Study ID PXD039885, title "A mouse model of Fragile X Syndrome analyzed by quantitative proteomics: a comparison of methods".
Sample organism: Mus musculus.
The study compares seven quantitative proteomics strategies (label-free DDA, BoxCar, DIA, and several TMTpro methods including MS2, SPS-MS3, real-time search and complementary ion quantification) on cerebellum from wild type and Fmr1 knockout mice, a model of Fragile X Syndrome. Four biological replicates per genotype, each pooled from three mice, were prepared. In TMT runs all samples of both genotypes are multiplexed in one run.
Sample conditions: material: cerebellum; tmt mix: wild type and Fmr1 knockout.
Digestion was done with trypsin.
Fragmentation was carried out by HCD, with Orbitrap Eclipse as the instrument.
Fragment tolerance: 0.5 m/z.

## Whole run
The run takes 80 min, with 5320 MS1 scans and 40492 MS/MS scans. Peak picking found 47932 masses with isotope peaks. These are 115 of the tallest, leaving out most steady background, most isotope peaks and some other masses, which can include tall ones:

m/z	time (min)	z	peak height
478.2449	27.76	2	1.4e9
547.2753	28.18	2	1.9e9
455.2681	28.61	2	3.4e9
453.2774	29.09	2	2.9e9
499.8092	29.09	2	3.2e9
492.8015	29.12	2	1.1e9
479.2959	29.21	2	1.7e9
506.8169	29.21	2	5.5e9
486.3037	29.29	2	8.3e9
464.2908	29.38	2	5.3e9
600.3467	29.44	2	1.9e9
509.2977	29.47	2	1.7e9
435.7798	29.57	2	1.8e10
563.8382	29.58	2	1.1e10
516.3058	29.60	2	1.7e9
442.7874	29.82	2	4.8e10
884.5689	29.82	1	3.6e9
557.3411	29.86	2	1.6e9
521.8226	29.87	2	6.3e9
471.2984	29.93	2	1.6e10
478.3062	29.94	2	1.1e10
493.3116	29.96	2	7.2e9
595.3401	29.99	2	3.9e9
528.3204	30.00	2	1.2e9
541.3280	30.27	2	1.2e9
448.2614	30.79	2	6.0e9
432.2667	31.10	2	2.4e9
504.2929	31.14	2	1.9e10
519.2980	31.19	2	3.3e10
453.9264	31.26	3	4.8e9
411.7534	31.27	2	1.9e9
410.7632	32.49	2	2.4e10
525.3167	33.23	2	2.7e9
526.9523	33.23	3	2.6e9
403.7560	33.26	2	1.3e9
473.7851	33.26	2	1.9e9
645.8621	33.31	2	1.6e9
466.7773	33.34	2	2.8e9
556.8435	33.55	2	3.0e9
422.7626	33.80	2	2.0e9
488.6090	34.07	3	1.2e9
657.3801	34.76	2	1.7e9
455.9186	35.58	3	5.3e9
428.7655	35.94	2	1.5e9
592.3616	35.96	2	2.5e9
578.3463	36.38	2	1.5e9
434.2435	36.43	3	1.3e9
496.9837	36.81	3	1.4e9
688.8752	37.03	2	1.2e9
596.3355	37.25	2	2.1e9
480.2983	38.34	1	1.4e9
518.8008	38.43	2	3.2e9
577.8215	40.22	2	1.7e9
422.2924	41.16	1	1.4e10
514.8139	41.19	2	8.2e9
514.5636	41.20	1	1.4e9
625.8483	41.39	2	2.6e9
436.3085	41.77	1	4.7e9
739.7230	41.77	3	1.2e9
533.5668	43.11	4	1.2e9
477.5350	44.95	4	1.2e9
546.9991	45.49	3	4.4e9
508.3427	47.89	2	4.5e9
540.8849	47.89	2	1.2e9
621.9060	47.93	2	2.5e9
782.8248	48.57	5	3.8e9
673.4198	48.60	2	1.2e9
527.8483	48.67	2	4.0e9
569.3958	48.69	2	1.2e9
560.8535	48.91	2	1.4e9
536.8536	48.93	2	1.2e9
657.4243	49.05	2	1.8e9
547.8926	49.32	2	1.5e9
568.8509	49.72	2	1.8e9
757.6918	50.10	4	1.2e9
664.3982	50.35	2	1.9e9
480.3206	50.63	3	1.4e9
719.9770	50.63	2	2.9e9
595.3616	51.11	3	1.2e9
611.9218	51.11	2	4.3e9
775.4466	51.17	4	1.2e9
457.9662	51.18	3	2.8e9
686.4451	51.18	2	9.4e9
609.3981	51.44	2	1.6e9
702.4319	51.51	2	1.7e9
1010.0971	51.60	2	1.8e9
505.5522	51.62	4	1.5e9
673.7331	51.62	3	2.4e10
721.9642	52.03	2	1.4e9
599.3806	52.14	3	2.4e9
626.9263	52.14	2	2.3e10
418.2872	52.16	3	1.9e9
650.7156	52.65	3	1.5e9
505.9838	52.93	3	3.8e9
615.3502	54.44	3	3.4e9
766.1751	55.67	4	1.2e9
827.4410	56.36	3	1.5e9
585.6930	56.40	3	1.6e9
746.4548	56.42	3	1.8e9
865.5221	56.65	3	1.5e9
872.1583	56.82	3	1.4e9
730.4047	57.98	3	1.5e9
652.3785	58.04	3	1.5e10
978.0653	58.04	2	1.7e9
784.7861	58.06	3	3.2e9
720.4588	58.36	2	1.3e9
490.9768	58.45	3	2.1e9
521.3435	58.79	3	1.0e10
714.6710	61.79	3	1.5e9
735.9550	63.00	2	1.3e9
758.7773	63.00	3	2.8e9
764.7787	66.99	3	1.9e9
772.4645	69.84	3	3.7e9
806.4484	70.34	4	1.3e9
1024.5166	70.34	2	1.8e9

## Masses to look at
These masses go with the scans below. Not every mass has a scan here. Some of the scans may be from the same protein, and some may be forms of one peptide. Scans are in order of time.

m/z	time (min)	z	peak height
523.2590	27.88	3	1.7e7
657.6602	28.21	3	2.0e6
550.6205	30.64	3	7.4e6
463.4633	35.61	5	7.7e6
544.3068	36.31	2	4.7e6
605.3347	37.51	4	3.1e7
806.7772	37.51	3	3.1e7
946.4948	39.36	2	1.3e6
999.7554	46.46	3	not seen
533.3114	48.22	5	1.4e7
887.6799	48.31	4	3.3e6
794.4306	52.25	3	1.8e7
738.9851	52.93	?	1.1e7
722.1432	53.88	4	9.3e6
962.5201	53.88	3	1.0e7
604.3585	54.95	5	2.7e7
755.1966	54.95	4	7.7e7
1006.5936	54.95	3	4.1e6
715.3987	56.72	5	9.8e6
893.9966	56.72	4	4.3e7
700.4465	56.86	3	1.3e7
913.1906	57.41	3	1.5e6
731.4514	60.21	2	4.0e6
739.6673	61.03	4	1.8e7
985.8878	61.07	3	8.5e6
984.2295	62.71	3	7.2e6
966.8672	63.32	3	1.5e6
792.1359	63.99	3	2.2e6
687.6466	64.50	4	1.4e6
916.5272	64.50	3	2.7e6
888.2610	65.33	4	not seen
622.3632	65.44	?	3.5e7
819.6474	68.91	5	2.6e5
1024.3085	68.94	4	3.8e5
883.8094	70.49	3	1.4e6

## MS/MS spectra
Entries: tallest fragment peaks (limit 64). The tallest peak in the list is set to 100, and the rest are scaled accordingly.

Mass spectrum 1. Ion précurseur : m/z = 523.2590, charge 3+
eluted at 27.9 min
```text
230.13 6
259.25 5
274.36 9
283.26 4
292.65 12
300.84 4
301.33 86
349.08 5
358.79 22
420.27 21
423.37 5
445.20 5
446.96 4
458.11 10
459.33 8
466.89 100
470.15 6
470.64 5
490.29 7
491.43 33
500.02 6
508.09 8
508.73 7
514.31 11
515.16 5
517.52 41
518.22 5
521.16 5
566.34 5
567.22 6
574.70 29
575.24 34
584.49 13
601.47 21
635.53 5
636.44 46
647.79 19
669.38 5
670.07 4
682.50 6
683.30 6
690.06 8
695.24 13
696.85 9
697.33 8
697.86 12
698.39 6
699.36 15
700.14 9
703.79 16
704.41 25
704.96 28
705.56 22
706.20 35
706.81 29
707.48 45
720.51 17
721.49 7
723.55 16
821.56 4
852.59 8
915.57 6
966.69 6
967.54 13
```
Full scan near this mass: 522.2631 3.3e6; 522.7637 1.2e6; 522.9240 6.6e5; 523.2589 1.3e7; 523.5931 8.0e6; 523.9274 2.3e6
Best hit: [+304.2071]-DTDSEDNGRVR [0.99]
Source protein: Protocadherin Fat 2 (Fat2, Q5F226)
What each peak is: y2 at 274.36, y5 at 601.47, y5^2+ at 301.33, y6^2+ at 358.79, y7^2+ at 423.37, y8^2+ at 466.89, y10^2+ at 575.24, b1 at 420.27, b3 at 636.44, b4 at 723.55, b5 at 852.59, b6 at 967.54, b9^2+ at 647.79, y8-17 at 915.57, precursor-18^3+ at 517.52

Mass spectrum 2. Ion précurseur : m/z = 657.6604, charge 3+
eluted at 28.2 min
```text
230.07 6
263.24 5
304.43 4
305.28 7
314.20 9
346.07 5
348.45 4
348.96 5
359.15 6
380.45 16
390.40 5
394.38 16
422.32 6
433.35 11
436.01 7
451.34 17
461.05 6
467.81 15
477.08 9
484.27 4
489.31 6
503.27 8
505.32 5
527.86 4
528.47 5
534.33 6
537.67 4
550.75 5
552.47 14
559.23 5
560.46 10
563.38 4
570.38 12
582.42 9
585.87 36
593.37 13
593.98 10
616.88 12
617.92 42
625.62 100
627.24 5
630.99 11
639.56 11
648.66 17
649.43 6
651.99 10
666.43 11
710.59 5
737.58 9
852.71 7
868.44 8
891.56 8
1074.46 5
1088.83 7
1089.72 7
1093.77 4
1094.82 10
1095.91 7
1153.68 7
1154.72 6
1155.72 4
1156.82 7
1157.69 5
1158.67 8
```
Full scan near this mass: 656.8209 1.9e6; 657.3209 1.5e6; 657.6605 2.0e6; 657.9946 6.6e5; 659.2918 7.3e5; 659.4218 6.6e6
Best hit: [+304.2071]-QHGC[+57.0215]M[+15.9949]ANDANTK[+304.2071] [0.99]
Source protein: ADP-ribosylation factor GTPase-activating protein 2 (Arfgap2, Q99K28)
What each peak is: y1 at 451.34, y2 at 552.47, y3 at 666.43, y4 at 737.58, b1 at 433.35, b2 at 570.38, b3^2+ at 314.20, b4^2+ at 394.38, b5^2+ at 467.81, b6^2+ at 503.27, b7^2+ at 560.46, b8^2+ at 617.92, b10^2+ at 710.59, y2-18 at 534.33, precursor-18^3+ at 651.99

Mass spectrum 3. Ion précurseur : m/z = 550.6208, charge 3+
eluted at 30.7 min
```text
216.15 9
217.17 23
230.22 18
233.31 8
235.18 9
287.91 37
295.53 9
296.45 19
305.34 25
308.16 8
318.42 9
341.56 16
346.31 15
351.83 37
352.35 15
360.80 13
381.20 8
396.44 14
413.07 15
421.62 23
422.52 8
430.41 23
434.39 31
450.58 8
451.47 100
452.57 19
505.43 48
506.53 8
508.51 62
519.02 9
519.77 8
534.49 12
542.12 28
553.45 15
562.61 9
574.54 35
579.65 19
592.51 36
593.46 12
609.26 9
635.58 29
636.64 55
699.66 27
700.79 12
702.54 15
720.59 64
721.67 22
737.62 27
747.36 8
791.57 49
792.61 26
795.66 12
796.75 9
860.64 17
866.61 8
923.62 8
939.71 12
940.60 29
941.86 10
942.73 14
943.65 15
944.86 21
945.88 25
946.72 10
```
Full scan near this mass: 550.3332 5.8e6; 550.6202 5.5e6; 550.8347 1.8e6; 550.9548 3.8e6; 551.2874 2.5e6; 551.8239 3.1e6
Best hit: [+304.2071]-EASQAC[+57.0215]M[+15.9949]TK[+304.2071] [0.99]
Source protein: Ankyrin-1 (Ank1, Q02357)
What each peak is: y1 at 451.47, y3 at 699.66, y4^2+ at 430.41, b1 at 434.39, b2 at 505.43, b3 at 592.51, b4 at 720.59, b4^2+ at 360.80, b5 at 791.57, b5^2+ at 396.44, y2-18 at 534.49, b3-18 at 574.54, b4-18 at 702.54, b4-18^2+ at 351.83, y1 13C at 452.57, b2 13C at 506.53, b3 13C at 593.46, y3 13C at 700.79, b4 13C at 721.67, b5 13C at 792.61

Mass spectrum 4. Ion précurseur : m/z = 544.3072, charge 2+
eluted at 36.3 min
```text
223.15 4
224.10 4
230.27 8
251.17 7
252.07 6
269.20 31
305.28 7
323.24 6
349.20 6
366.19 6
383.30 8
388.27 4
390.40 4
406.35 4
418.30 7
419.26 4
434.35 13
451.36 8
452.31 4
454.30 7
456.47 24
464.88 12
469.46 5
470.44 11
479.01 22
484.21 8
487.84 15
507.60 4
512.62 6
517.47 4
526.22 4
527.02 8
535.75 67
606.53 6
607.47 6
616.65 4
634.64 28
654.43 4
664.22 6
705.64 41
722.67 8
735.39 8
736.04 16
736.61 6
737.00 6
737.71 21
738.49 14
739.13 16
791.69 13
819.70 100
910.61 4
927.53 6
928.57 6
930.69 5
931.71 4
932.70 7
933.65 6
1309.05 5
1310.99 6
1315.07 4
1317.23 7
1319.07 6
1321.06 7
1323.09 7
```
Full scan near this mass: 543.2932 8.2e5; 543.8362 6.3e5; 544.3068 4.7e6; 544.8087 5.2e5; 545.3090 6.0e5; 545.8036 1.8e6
Best hit: [+304.2071]-ETVANHL [0.99]
Source protein: GATA zinc finger domain-containing protein 1 (Gatad1, Q920S3)
What each peak is: y2 at 269.20, y3 at 383.30, y4 at 454.30, y6 at 654.43, b1 at 434.35, b3 at 634.64, b4 at 705.64, b5 at 819.70, b6^2+ at 479.01, b2-18 at 517.47, b3-18 at 616.65, a1 at 406.35, a2 at 507.60, a3 at 606.53, a5 at 791.69, precursor-18^2+ at 535.75

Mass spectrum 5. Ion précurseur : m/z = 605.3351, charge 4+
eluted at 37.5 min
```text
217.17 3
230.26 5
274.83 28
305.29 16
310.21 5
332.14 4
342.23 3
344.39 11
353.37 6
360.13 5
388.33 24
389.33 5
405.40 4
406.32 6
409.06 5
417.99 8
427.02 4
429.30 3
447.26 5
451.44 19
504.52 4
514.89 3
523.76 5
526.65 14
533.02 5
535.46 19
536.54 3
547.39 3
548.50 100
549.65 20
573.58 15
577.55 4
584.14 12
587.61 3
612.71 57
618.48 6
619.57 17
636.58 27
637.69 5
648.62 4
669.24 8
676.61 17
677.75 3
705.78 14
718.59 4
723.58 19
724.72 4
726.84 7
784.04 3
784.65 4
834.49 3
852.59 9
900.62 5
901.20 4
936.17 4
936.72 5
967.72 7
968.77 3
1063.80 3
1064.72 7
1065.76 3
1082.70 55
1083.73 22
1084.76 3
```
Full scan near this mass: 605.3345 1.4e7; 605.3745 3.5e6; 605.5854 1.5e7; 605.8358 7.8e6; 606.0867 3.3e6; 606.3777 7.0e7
Best hit: [+304.2071]-TETSEDDLGDK[+304.2071]APK[+304.2071] [0.99]
Source protein: Receptor expression-enhancing protein 2 (Reep2, Q8VCD6)
What each peak is: y1 at 451.44, y2 at 548.50, y2^2+ at 274.83, y3 at 619.57, y4^2+ at 526.65, y5^2+ at 584.14, y6^2+ at 612.71, y7^2+ at 669.24, y9^2+ at 784.04, b1 at 406.32, b2 at 535.46, b3 at 636.58, b4 at 723.58, b5 at 852.59, b6 at 967.72, b7 at 1082.70, b11^2+ at 900.62, b12^2+ at 936.17, b2 13C at 536.54, y2 13C at 549.65, b3 13C at 637.69, b4 13C at 724.72, b6 13C at 968.77, b7 13C at 1083.73

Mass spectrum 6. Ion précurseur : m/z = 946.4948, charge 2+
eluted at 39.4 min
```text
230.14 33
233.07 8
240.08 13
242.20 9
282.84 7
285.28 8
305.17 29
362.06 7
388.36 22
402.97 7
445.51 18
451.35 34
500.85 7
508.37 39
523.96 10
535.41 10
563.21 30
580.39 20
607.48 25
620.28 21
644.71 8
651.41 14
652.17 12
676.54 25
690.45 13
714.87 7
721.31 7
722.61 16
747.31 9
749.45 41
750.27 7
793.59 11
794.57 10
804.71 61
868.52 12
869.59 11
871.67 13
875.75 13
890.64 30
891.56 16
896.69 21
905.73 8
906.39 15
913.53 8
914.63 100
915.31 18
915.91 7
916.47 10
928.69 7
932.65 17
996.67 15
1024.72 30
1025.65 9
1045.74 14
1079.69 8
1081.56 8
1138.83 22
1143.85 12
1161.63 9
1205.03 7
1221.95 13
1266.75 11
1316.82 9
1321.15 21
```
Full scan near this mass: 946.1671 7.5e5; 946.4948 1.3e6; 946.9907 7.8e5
Best hit: [+304.2071]-GEEEFQGGM[+15.9949]VGK[+304.2071] [0.90]
Source protein: Protocadherin Fat 2 (Fat2, Q5F226)
What each peak is: y1 at 451.35, y2 at 508.37, y3 at 607.48, y7 at 996.67, b3 at 620.28, b4 at 749.45, b6 at 1024.72, b7 at 1081.56, y5-18 at 793.59, a4 at 721.31, y6 or a5 at 868.52, b4 13C at 750.27, b6 13C at 1025.65

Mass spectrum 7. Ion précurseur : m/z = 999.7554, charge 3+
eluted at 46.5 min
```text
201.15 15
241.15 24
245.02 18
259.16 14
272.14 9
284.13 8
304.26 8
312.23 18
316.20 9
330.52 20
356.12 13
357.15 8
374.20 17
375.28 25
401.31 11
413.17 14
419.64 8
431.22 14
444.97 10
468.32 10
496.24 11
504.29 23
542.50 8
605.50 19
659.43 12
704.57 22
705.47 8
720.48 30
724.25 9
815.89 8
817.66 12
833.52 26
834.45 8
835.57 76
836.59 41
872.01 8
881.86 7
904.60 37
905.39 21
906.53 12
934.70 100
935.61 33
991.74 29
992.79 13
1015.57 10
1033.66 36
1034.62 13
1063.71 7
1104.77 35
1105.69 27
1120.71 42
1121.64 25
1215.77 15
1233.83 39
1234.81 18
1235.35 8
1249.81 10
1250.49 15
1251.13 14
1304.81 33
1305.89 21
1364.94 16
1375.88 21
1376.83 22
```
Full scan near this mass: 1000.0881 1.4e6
Best hit: [+304.2071]-GGGEDDVGEEDEEAAEAEAEAEEAER [0.99]
Source protein: Neurosecretory protein VGF (Vgf, Q0VGU4)
What each peak is: y2 at 304.26, y3 at 375.28, y4 at 504.29, y6 at 704.57, y7 at 833.52, y8 at 904.60, y9 at 1033.66, y10 at 1104.77, y11 at 1233.83, y12 at 1304.81, y13 at 1375.88, b2 at 419.64, b4 at 605.50, b5 at 720.48, b6 at 835.57, b7 at 934.70, b8 at 991.74, b9 at 1120.71, b10 at 1249.81, b11 at 1364.94, y9-18 at 1015.57, y11-18 at 1215.77, y15^2+ or b6-18 at 817.66, y6 13C at 705.47, y7 13C at 834.45, b6 13C at 836.59, b7 13C at 935.61, b8 13C at 992.79, y9 13C at 1034.62, y10 13C at 1105.69, b9 13C at 1121.64, y11 13C at 1234.81, y12 13C at 1305.89, y13 13C at 1376.83

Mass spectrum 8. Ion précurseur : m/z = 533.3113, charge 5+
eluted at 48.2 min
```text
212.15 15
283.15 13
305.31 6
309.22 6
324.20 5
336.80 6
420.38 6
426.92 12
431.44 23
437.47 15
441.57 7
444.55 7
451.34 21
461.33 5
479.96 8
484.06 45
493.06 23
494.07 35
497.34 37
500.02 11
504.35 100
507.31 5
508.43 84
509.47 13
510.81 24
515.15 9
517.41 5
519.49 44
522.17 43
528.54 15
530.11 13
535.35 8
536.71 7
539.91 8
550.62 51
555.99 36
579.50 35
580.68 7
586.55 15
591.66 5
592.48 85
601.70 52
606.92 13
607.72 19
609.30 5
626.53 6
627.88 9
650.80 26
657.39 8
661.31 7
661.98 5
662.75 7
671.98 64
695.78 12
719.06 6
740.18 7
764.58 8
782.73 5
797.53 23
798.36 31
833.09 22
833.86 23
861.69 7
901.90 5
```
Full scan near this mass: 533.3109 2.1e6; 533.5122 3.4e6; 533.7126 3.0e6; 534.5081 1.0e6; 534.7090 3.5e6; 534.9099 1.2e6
Best hit: [+304.2071]-VRLAELLLEHDAHPNAAGK[+304.2071] [0.99]
Source protein: Ankyrin-1 (Ank1, Q02357)
What each peak is: y1 at 451.34, y2 at 508.43, y3 at 579.50, y5 at 764.58, y6 at 861.69, y6^2+ at 431.44, y7^2+ at 500.02, y12^2+ at 782.73, y12^3+ at 522.17, b5^2+ at 437.47, b7^2+ at 550.62, b8^2+ at 606.92, b10^2+ at 740.18, b11^2+ at 797.53, b12^2+ at 833.09, b12^3+ at 555.99, b13^2+ at 901.90, b13^3+ at 601.70, b6^2+ or b10^3+ at 494.07, precursor-18^5+ at 530.11, y2 13C at 509.47, y3 13C at 580.68

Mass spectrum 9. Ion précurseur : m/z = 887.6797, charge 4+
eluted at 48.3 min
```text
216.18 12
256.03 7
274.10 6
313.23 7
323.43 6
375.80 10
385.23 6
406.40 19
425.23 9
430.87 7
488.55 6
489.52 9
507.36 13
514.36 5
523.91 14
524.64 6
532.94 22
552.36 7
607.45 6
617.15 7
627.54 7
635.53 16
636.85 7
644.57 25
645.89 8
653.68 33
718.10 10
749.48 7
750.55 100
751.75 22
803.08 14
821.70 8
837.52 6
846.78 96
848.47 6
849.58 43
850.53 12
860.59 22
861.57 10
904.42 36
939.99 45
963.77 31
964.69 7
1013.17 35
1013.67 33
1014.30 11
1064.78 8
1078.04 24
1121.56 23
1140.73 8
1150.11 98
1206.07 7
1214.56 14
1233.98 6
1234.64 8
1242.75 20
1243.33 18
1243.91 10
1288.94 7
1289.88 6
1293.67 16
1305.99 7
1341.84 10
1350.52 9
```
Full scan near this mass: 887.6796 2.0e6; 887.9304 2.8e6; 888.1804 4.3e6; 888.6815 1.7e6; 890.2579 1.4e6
Best hit: [+304.2071]-TTQDVNTGEGSEFADSGIEGATTDTDLLSRR [0.99]
Source protein: Rho guanine nucleotide exchange factor TIAM1 (Tiam1, Q60610)
What each peak is: y5 at 644.57, y7 at 860.59, y7^2+ at 430.87, y8^2+ at 488.55, y12^2+ at 653.68, y13^2+ at 718.10, y15^2+ at 803.08, y16^2+ at 846.78, y17^2+ at 904.42, y19^2+ at 1013.17, y23^2+ at 1214.56, y24^2+ at 1242.75, y26^2+ at 1350.52, b1 at 406.40, b2 at 507.36, b3 at 635.53, b4 at 750.55, b4^2+ at 375.80, b5 at 849.58, b7 at 1064.78, b7^2+ at 532.94, y2-18 at 313.23, y4-17 at 514.36, y5-17 at 627.54, y16-18^2+ at 837.52, y22-18^2+ at 1140.73, b2-18 at 489.52, a3 at 607.45, b6 or b16-18^2+ at 963.77, b4 13C at 751.75, b5 13C at 850.53, y7 13C at 861.57

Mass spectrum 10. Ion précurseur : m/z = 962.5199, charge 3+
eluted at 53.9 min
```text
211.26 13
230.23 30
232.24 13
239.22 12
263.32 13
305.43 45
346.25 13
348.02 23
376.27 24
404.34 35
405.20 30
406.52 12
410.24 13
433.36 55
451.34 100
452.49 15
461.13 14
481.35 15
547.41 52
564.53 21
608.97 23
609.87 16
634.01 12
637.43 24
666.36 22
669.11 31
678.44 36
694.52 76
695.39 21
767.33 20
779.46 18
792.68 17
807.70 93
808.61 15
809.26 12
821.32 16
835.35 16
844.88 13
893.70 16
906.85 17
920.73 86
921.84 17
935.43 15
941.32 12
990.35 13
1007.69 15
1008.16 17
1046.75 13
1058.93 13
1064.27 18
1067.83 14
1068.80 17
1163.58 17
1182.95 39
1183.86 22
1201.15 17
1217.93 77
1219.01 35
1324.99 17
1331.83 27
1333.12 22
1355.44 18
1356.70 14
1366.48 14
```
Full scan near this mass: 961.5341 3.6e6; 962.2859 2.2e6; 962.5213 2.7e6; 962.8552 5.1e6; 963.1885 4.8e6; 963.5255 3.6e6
Best hit: [+304.2071]-QNFLLFDM[+15.9949]TTHPLTNNNIK[+304.2071] [0.99]
Source protein: Golgi phosphoprotein 3 (Golph3, Q9CRA5)
What each peak is: y1 at 451.34, y2 at 564.53, y3 at 678.44, y4 at 792.68, y5 at 906.85, y6 at 1007.69, y8 at 1217.93, b1 at 433.36, b2 at 547.41, b3 at 694.52, b4 at 807.70, b4^2+ at 404.34, b5 at 920.73, b6 at 1067.83, b7 at 1182.95, b11^2+ at 835.35, y9-18^2+ at 669.11, a3 at 666.36, y1 13C at 452.49, b3 13C at 695.39, b4 13C at 808.61, b5 13C at 921.84, b7 13C at 1183.86, y8 13C at 1219.01

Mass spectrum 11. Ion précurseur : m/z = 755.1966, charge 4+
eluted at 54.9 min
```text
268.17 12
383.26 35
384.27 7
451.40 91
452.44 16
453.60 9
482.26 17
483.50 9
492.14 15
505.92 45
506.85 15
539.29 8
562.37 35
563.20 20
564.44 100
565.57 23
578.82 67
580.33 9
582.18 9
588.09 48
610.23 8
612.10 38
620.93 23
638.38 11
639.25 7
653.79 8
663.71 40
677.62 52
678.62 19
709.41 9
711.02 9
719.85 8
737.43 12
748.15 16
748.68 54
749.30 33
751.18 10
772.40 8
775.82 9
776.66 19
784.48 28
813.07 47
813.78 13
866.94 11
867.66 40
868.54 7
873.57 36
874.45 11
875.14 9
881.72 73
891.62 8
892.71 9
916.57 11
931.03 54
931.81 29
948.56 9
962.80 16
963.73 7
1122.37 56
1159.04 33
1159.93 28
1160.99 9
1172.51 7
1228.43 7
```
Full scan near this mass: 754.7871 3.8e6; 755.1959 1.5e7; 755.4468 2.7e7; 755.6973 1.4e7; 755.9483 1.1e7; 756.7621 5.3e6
Best hit: [+304.2071]-SGLTPLHLVSQEGHVPVADVLIK[+304.2071] [0.99]
Source protein: Ankyrin-1 (Ank1, Q02357)
What each peak is: y1 at 451.40, y2 at 564.44, y3 at 677.62, y4 at 776.66, y5 at 891.62, y6 at 962.80, y8 at 1159.04, b4 at 663.71, b6 at 873.57, b7^2+ at 505.92, b9^2+ at 612.10, b11^2+ at 719.85, b14^3+ at 588.09, b3 or b8^2+ at 562.37, y1 13C at 452.44, y2 13C at 565.57, y3 13C at 678.62, b6 13C at 874.45, y6 13C at 963.73, y8 13C at 1159.93

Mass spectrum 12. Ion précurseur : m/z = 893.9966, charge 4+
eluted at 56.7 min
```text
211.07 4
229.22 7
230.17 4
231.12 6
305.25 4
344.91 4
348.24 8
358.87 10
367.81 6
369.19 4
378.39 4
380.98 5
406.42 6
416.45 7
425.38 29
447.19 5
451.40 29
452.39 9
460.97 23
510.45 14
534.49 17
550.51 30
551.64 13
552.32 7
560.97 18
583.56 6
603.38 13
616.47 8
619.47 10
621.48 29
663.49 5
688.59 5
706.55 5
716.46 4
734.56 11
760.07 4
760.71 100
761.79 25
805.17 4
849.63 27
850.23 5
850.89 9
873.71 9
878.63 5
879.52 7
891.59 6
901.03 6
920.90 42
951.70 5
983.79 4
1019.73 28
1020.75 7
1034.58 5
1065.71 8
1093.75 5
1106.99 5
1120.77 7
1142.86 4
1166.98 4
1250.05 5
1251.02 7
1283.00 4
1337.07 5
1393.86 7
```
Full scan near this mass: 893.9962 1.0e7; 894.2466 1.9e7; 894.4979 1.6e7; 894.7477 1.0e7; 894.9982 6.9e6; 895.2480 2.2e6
Best hit: [+304.2071]-TGASIDAVTESGLTPLHVASFM[+15.9949]GHLPIVK[+304.2071] [0.99]
Source protein: Ankyrin-1 (Ank1, Q02357)
What each peak is: y1 at 451.40, y2 at 550.51, y3 at 663.49, y4 at 760.71, y4^2+ at 380.98, y5 at 873.71, y13^2+ at 878.63, y15^2+ at 983.79, b1 at 406.42, b3 at 534.49, b4 at 621.48, b5 at 734.56, b6 at 849.63, b6^2+ at 425.38, b7^2+ at 460.97, b8 at 1019.73, b8^2+ at 510.45, b9 at 1120.77, b9^2+ at 560.97, b12 at 1393.86, b4-18 at 603.38, a1 at 378.39, a5 at 706.55, y1 13C at 452.39, y2 13C at 551.64, y4 13C at 761.79, b8 13C at 1020.75

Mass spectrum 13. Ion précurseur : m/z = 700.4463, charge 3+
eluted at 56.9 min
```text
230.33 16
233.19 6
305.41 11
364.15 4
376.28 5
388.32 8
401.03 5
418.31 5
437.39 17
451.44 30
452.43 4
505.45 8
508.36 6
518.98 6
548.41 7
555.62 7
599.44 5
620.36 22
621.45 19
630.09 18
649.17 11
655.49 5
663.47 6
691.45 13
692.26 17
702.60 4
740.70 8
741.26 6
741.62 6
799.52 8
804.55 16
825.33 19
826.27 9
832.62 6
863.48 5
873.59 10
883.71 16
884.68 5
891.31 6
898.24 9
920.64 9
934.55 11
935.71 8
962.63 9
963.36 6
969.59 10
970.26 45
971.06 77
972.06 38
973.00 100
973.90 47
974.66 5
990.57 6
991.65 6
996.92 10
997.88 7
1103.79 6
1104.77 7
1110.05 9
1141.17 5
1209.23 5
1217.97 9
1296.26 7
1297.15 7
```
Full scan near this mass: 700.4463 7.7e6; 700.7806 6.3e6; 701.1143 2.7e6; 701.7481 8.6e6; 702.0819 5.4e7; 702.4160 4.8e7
Best hit: [+304.2071]-AEDAISVLLK[+304.2071]K[+304.2071] [0.99]
Source protein: Hook homolog 3 (Drosophila) (Hook3, Q5BKS5)
What each peak is: y1 at 451.44, y2 at 883.71, y3 at 996.92, y4 at 1110.05, y4^2+ at 555.62, y8^2+ at 740.70, b1 at 376.28, b2 at 505.45, b3 at 620.36, b4 at 691.45, b5 at 804.55, b7 at 990.57, b8 at 1103.79, b10^2+ at 825.33, b6-18 at 873.59, b6-18^2+ at 437.39, a4 at 663.47, y1 13C at 452.43, y2 13C at 884.68, y3 13C at 997.88

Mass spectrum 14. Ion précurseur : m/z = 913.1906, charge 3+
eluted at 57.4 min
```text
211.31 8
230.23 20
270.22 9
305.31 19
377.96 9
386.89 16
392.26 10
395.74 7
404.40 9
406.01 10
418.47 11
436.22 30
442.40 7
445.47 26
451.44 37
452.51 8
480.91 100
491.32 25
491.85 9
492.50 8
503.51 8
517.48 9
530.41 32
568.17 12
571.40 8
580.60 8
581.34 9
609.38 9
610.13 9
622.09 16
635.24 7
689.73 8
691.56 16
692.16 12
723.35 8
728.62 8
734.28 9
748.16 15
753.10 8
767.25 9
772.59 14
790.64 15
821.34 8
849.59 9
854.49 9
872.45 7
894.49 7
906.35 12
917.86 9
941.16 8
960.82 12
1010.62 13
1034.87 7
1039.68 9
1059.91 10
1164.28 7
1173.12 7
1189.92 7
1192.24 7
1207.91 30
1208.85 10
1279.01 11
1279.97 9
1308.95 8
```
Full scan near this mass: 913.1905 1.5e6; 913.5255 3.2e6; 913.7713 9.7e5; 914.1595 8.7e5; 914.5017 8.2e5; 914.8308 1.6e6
Best hit: [+304.2071]-SVPTTVAVSSLLAPATNQSSAK[+304.2071] [0.99]
Source protein: E3 ubiquitin-protein ligase ZNF598 (Znf598, Q80YR4)
What each peak is: y1 at 451.44, y3 at 609.38, y3^2+ at 305.31, y7 at 1039.68, y9 at 1207.91, y10 at 1279.01, y12^2+ at 753.10, b1 at 392.26, b2 at 491.32, b4 at 689.73, b5 at 790.64, b7 at 960.82, b7^2+ at 480.91, b8 at 1059.91, b8^2+ at 530.41, y9-18 at 1189.92, b5-18 at 772.59, y1 13C at 452.51, y9 13C at 1208.85, y10 13C at 1279.97

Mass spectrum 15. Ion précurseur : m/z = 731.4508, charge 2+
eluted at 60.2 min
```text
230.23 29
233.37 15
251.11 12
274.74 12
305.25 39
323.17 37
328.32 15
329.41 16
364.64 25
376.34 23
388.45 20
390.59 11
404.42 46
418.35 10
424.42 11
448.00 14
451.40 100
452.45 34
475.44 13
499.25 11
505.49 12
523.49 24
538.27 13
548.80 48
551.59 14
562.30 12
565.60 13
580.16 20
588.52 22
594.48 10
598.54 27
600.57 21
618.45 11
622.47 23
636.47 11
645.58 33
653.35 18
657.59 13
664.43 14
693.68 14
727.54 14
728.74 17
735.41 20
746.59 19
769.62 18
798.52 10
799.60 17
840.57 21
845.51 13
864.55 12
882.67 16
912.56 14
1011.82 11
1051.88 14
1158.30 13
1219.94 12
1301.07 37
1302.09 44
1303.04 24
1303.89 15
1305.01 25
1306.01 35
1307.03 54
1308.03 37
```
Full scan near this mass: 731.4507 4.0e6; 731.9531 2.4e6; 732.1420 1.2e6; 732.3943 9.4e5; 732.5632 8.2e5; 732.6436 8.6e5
Best hit: [+304.2071]-VFLAEFK[+304.2071] [0.90]; [+304.2071]-FAVFIEK[+304.2071] [0.05]
Different peptides fit this precursor.
Source protein: Protein kinase C theta type (Prkcq, Q02111)
What each peak is for the first candidate: y1 at 451.40, y2 at 598.54, y3 at 727.54, y4 at 798.52, b1 at 404.42, b2 at 551.59, b3 at 664.43, b4 at 735.41, b5 at 864.55, b6 at 1011.82, a1 at 376.34, a2 at 523.49, a3 at 636.47, y1 13C at 452.45

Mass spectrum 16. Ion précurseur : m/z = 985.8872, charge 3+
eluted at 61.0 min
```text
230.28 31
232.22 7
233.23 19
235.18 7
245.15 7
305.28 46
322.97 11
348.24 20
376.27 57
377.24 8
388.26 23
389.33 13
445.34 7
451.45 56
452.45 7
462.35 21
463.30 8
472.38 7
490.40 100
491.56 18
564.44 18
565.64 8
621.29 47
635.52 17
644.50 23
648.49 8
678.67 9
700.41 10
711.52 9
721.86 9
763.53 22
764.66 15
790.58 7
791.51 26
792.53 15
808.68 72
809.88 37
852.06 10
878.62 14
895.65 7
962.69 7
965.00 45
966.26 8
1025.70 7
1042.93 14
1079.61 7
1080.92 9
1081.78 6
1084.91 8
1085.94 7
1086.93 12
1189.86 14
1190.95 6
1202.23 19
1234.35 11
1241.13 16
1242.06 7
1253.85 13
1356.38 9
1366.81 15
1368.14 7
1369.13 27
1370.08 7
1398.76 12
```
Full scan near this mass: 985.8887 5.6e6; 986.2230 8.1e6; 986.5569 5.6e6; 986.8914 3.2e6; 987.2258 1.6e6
Best hit: [+304.2071]-ANPGFSM[+15.9949]LDFLSDK[+304.2071]PFIK[+304.2071] [0.99]
Source protein: Adipocyte plasma membrane-associated protein (Apmap, Q9D7N9)
What each peak is: y1 at 451.45, y2 at 564.44, y3 at 711.52, y4 at 808.68, y5^2+ at 621.29, y6^2+ at 678.67, y9^2+ at 852.06, y11^2+ at 966.26, b1 at 376.27, b2 at 490.40, b4 at 644.50, b4^2+ at 322.97, b5 at 791.51, b6 at 878.62, b7 at 1025.70, b2-18 at 472.38, a2 at 462.35, a5 at 763.53, b1 13C at 377.24, y1 13C at 452.45, b2 13C at 491.56, b5 13C at 792.53, y4 13C at 809.88

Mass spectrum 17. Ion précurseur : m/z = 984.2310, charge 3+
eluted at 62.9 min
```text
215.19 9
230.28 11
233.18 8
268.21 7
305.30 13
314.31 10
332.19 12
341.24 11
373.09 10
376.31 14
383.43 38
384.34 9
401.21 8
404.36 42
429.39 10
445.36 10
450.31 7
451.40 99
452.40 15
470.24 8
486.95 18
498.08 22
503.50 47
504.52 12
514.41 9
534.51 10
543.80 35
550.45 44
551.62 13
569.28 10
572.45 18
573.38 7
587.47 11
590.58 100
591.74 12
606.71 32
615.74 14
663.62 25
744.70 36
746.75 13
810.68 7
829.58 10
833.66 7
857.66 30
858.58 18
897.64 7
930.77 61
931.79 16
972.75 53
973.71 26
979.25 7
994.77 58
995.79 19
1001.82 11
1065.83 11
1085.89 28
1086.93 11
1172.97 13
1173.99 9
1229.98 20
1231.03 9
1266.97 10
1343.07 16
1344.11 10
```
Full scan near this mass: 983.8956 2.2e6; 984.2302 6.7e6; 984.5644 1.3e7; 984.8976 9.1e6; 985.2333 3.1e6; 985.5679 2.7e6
Best hit: [+304.2071]-VVSPGIDLSGLTLQSNAPSM[+15.9949]LVK[+304.2071] [0.99]
Source protein: Mothers against decapentaplegic homolog 4 (Smad4, P97471)
What each peak is: y1 at 451.40, y2 at 550.45, y3 at 663.62, y4 at 810.68, y5 at 897.64, y6 at 994.77, y6^2+ at 498.08, y7 at 1065.83, y9 at 1266.97, b1 at 404.36, b2 at 503.50, b3 at 590.58, b5 at 744.70, b5^2+ at 373.09, b6 at 857.66, b7 at 972.75, b8 at 1085.89, b10 at 1229.98, b10^2+ at 615.74, b11 at 1343.07, b17^2+ at 979.25, b3-18 at 572.45, a1 at 376.31, y1 13C at 452.40, b2 13C at 504.52, y2 13C at 551.62, b3-18 13C at 573.38, b3 13C at 591.74, b6 13C at 858.58, b7 13C at 973.71, y6 13C at 995.79, b8 13C at 1086.93, b10 13C at 1231.03, b11 13C at 1344.11

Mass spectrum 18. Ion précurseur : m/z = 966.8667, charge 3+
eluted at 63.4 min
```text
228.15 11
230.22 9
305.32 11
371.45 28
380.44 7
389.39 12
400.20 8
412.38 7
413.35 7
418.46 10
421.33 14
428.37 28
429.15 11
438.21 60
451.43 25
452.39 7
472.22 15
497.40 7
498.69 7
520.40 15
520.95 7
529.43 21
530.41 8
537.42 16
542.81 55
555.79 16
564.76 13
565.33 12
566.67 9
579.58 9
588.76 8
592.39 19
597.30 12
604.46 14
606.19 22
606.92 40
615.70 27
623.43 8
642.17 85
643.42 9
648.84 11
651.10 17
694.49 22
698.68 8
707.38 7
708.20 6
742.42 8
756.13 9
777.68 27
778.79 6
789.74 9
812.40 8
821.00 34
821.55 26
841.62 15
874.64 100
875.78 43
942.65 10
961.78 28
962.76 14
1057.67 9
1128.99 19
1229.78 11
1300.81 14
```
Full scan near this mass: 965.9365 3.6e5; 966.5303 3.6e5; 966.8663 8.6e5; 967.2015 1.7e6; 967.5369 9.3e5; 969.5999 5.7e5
Best hit: [+304.2071]-GFGGAM[+15.9949]TDATALNILALSPPTQK[+304.2071] [0.99]
Source protein: Lysosomal acid glucosylceramidase (Gba1, P17439)
What each peak is: y1 at 451.43, y2 at 579.58, y4 at 777.68, y4^2+ at 389.39, y5 at 874.64, y5^2+ at 438.21, y6 at 961.78, b3 at 566.67, b4 at 623.43, b5 at 694.49, b6 at 841.62, b7 at 942.65, b8 at 1057.67, b10 at 1229.78, b11 at 1300.81, b11^2+ at 651.10, b12^2+ at 707.38, b14^2+ at 821.00, b11-18^2+ at 642.17, b12-18^2+ at 698.68, y1 13C at 452.39, y4 13C at 778.79, y5 13C at 875.78, y6 13C at 962.76

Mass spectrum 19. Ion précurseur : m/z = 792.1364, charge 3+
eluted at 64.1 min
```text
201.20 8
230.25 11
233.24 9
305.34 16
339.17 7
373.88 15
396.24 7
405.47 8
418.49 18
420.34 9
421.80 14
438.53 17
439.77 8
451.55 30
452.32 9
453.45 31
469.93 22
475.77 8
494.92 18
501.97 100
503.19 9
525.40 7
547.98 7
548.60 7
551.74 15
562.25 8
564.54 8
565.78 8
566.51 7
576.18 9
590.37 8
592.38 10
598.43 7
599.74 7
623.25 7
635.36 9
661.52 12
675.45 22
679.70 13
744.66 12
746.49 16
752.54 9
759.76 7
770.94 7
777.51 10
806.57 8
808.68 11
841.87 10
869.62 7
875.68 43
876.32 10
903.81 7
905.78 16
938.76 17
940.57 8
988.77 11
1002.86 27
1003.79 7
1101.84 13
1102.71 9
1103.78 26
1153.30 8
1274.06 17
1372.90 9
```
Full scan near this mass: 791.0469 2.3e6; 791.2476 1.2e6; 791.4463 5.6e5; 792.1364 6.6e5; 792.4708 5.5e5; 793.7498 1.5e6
Best hit: [+304.2071]-LGSIAEIDLGVPPPIM[+15.9949]K[+304.2071] [0.99]
Source protein: Serrate RNA effector molecule homolog (Srrt, Q99MR6)
What each peak is: y1 at 451.55, y2 at 598.43, y4 at 808.68, y5 at 905.78, y5^2+ at 453.45, y6 at 1002.86, y6^2+ at 501.97, y7 at 1101.84, y7^2+ at 551.74, b1 at 418.49, b4 at 675.45, b5 at 746.49, b6 at 875.68, b6^2+ at 438.53, b7 at 988.77, b8 at 1103.78, b10 at 1274.06, b11 at 1372.90, y13-18^2+ at 841.87, y6 13C at 1003.79, y7 13C at 1102.71

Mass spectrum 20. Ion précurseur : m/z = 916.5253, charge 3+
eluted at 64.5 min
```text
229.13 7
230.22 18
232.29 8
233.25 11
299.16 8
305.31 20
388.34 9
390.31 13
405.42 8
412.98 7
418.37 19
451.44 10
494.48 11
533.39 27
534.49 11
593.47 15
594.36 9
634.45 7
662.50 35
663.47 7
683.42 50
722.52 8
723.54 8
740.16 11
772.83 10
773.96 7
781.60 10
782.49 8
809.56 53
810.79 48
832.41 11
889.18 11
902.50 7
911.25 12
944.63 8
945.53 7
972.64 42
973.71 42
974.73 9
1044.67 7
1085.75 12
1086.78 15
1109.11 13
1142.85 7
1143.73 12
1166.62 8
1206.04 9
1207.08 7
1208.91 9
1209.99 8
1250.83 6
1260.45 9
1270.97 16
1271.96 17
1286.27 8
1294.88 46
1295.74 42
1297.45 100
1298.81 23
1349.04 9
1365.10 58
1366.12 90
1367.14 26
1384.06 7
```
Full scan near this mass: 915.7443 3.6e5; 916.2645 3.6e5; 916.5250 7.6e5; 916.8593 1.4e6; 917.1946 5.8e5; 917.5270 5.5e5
Best hit: [+304.2071]-LDEFYIGQIPLK[+304.2071]EVTFAR [0.99]
Source protein: Histone-lysine N-methyltransferase SETD1A (Setd1a, E9PYH6)
What each peak is: y4 at 494.48, y5 at 593.47, y6 at 722.52, y9 at 1365.10, y12^2+ at 832.41, b1 at 418.37, b2 at 533.39, b3 at 662.50, b4 at 809.56, b4^2+ at 405.42, b5 at 972.64, b6 at 1085.75, b7 at 1142.85, b9 at 1384.06, y8-17 at 1250.83, a4 at 781.60, a5 at 944.63, b2 13C at 534.49, b3 13C at 663.47

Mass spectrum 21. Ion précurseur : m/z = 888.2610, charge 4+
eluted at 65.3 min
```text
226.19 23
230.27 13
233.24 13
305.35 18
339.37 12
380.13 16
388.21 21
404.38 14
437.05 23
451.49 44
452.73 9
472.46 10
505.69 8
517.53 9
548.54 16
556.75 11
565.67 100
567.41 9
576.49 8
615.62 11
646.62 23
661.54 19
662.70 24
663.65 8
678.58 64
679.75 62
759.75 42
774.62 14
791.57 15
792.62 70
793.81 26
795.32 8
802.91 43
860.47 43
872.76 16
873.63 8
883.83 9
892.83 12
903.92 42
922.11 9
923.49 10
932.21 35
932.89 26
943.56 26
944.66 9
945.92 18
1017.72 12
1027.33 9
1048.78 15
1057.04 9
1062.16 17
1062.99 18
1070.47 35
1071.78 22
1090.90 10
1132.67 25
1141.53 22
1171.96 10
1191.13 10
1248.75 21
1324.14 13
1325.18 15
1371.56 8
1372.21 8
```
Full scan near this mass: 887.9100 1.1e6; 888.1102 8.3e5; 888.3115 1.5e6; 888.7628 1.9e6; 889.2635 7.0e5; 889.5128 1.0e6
Best hit: [+304.2071]-VIELLAIDK[+304.2071]DSGPYGTVDYTIINK[+304.2071] [0.99]
Source protein: Protocadherin Fat 2 (Fat2, Q5F226)
What each peak is: y1 at 451.49, y2 at 565.67, y3 at 678.58, y4 at 791.57, y5 at 892.83, b1 at 404.38, b2 at 517.53, b3 at 646.62, b4 at 759.75, b5 at 872.76, b7 at 1057.04, b8 at 1171.96, b9^2+ at 802.91, b10^2+ at 860.47, b11^2+ at 903.92, b12^2+ at 932.21, b14^2+ at 1062.16, b15^2+ at 1090.90, b16^2+ at 1141.53, b17^2+ at 1191.13, y2-17 at 548.54, y3-17 at 661.54, y4-17 at 774.62, b20-18^2+ at 1371.56, b5 13C at 873.63

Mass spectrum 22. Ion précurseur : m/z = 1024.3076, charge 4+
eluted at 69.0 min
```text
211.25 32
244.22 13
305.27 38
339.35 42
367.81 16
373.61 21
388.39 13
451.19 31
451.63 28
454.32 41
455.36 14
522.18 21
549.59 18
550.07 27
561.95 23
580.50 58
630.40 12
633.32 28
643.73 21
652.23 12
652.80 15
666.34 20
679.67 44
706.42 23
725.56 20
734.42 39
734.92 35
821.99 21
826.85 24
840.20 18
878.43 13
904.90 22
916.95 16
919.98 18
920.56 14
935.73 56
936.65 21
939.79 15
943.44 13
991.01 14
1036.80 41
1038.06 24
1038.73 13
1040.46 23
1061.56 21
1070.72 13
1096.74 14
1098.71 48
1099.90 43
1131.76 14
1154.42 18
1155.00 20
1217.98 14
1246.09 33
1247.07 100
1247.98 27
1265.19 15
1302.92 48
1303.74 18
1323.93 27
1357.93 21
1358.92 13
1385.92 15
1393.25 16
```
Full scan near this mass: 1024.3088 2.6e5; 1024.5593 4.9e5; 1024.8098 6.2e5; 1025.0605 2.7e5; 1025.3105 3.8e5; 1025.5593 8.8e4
Best hit: [+304.2071]-NWESNYFGM[+15.9949]PLQDLVTAEK[+304.2071]PIPLFVEK[+304.2071] [0.99]
Source protein: Rho GTPase-activating protein 5 (Arhgap5, P97393)
What each peak is: y1 at 451.63, y2 at 580.50, y3 at 679.67, y4 at 826.85, y5 at 939.79, y6 at 1036.80, y8 at 1247.07, y10^2+ at 904.90, y12^2+ at 991.01, y13^2+ at 1040.46, y14^2+ at 1096.74, y15^2+ at 1154.42, b3 at 734.42, b5 at 935.73, b6 at 1098.71, b8 at 1302.92, a6 at 1070.72, b5 13C at 936.65, y8 13C at 1247.98, b8 13C at 1303.74

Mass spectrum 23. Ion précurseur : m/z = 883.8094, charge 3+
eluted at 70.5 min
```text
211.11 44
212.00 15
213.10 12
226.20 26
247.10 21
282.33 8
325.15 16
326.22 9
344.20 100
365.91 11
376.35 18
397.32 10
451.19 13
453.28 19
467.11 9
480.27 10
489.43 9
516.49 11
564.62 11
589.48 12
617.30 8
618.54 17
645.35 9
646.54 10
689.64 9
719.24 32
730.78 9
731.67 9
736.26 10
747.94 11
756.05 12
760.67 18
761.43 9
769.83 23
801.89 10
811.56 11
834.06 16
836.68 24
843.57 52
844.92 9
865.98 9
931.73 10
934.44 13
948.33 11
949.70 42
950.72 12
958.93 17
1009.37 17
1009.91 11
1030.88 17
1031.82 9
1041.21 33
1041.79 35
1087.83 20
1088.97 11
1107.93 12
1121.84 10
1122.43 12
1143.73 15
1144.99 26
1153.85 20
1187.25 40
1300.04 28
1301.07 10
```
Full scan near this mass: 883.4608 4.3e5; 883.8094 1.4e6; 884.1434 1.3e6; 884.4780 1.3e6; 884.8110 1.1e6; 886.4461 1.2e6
Best hit: [+304.2071]-ALQLLDEVLHTM[+15.9949]PIADPQPLD [0.99]
Source protein: Mothers against decapentaplegic homolog 4 (Smad4, P97471)
What each peak is: y2 at 247.10, y3 at 344.20, b1 at 376.35, b2 at 489.43, b3 at 617.30, b7 at 1087.83, b9 at 1300.04, b10^2+ at 719.24, b11^2+ at 769.83, b14^2+ at 948.33, b16^2+ at 1041.21, b18^2+ at 1153.85, b11-18^2+ at 760.67, b12-18^2+ at 834.06, a3 at 589.48, b7 13C at 1088.97, b9 13C at 1301.07

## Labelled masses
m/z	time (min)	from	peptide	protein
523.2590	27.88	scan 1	[+304.2071]-DTDSEDNGRVR	Fat2
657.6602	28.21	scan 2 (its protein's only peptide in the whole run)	[+304.2071]-QHGC[+57.0215]M[+15.9949]ANDANTK[+304.2071]	Arfgap2 (rests on one peptide)
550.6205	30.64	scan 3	[+304.2071]-EASQAC[+57.0215]M[+15.9949]TK[+304.2071]	Ank1
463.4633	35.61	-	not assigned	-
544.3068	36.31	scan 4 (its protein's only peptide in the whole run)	[+304.2071]-ETVANHL	Gatad1 (rests on one peptide)
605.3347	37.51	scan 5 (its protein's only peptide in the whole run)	[+304.2071]-TETSEDDLGDK[+304.2071]APK[+304.2071]	Reep2 (rests on one peptide)
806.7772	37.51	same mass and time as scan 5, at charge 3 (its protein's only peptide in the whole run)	[+304.2071]-TETSEDDLGDK[+304.2071]APK[+304.2071]	Reep2 (rests on one peptide)
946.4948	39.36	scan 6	[+304.2071]-GEEEFQGGM[+15.9949]VGK[+304.2071]	Fat2
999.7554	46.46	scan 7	[+304.2071]-GGGEDDVGEEDEEAAEAEAEAEEAER	Vgf
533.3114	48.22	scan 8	[+304.2071]-VRLAELLLEHDAHPNAAGK[+304.2071]	Ank1
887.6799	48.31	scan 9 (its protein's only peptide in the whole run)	[+304.2071]-TTQDVNTGEGSEFADSGIEGATTDTDLLSRR	Tiam1 (rests on one peptide)
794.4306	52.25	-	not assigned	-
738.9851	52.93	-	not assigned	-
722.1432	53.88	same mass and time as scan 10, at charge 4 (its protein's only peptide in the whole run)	[+304.2071]-QNFLLFDM[+15.9949]TTHPLTNNNIK[+304.2071]	Golph3 (rests on one peptide)
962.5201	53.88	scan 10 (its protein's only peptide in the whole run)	[+304.2071]-QNFLLFDM[+15.9949]TTHPLTNNNIK[+304.2071]	Golph3 (rests on one peptide)
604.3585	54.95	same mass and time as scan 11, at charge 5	[+304.2071]-SGLTPLHLVSQEGHVPVADVLIK[+304.2071]	Ank1
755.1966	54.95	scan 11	[+304.2071]-SGLTPLHLVSQEGHVPVADVLIK[+304.2071]	Ank1
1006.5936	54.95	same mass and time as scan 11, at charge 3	[+304.2071]-SGLTPLHLVSQEGHVPVADVLIK[+304.2071]	Ank1
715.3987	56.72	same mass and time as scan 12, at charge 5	[+304.2071]-TGASIDAVTESGLTPLHVASFM[+15.9949]GHLPIVK[+304.2071]	Ank1
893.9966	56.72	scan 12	[+304.2071]-TGASIDAVTESGLTPLHVASFM[+15.9949]GHLPIVK[+304.2071]	Ank1
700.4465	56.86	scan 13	[+304.2071]-AEDAISVLLK[+304.2071]K[+304.2071]	Hook3
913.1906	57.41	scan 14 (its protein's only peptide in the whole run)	[+304.2071]-SVPTTVAVSSLLAPATNQSSAK[+304.2071]	Znf598 (rests on one peptide)
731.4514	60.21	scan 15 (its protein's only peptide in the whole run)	[+304.2071]-VFLAEFK[+304.2071]	Prkcq (rests on one peptide)
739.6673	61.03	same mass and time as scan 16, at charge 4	[+304.2071]-ANPGFSM[+15.9949]LDFLSDK[+304.2071]PFIK[+304.2071]	Apmap
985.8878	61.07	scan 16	[+304.2071]-ANPGFSM[+15.9949]LDFLSDK[+304.2071]PFIK[+304.2071]	Apmap
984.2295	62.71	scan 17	[+304.2071]-VVSPGIDLSGLTLQSNAPSM[+15.9949]LVK[+304.2071]	Smad4
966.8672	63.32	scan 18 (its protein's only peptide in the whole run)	[+304.2071]-GFGGAM[+15.9949]TDATALNILALSPPTQK[+304.2071]	Gba1 (rests on one peptide)
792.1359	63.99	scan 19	[+304.2071]-LGSIAEIDLGVPPPIM[+15.9949]K[+304.2071]	Srrt
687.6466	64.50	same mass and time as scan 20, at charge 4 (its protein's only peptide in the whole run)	[+304.2071]-LDEFYIGQIPLK[+304.2071]EVTFAR	Setd1a (rests on one peptide)
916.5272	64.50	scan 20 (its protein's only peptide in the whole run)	[+304.2071]-LDEFYIGQIPLK[+304.2071]EVTFAR	Setd1a (rests on one peptide)
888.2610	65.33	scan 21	[+304.2071]-VIELLAIDK[+304.2071]DSGPYGTVDYTIINK[+304.2071]	Fat2
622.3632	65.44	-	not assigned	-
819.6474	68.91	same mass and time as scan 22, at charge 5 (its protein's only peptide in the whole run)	[+304.2071]-NWESNYFGM[+15.9949]PLQDLVTAEK[+304.2071]PIPLFVEK[+304.2071]	Arhgap5 (rests on one peptide)
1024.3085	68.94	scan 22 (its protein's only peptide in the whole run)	[+304.2071]-NWESNYFGM[+15.9949]PLQDLVTAEK[+304.2071]PIPLFVEK[+304.2071]	Arhgap5 (rests on one peptide)
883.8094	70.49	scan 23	[+304.2071]-ALQLLDEVLHTM[+15.9949]PIADPQPLD	Smad4

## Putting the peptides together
- Scans 1, 6 and 21: 3 peptides of Protocadherin Fat 2 (Fat2, Q5F226). These scans cover residues 846-856, 2500-2523 and 3543-3554 of its 4351 residues.
- Scans 3, 8, 11 and 12: 4 peptides of Ankyrin-1 (Ank1, Q02357). These scans cover residues 389-417, 522-530, 545-563 and 663-685 of its 1862 residues.
- Scans 17 and 23: 2 peptides of Mothers against decapentaplegic homolog 4 (Smad4, P97471). These scans cover residues 136-158 and 531-551 of its 551 residues.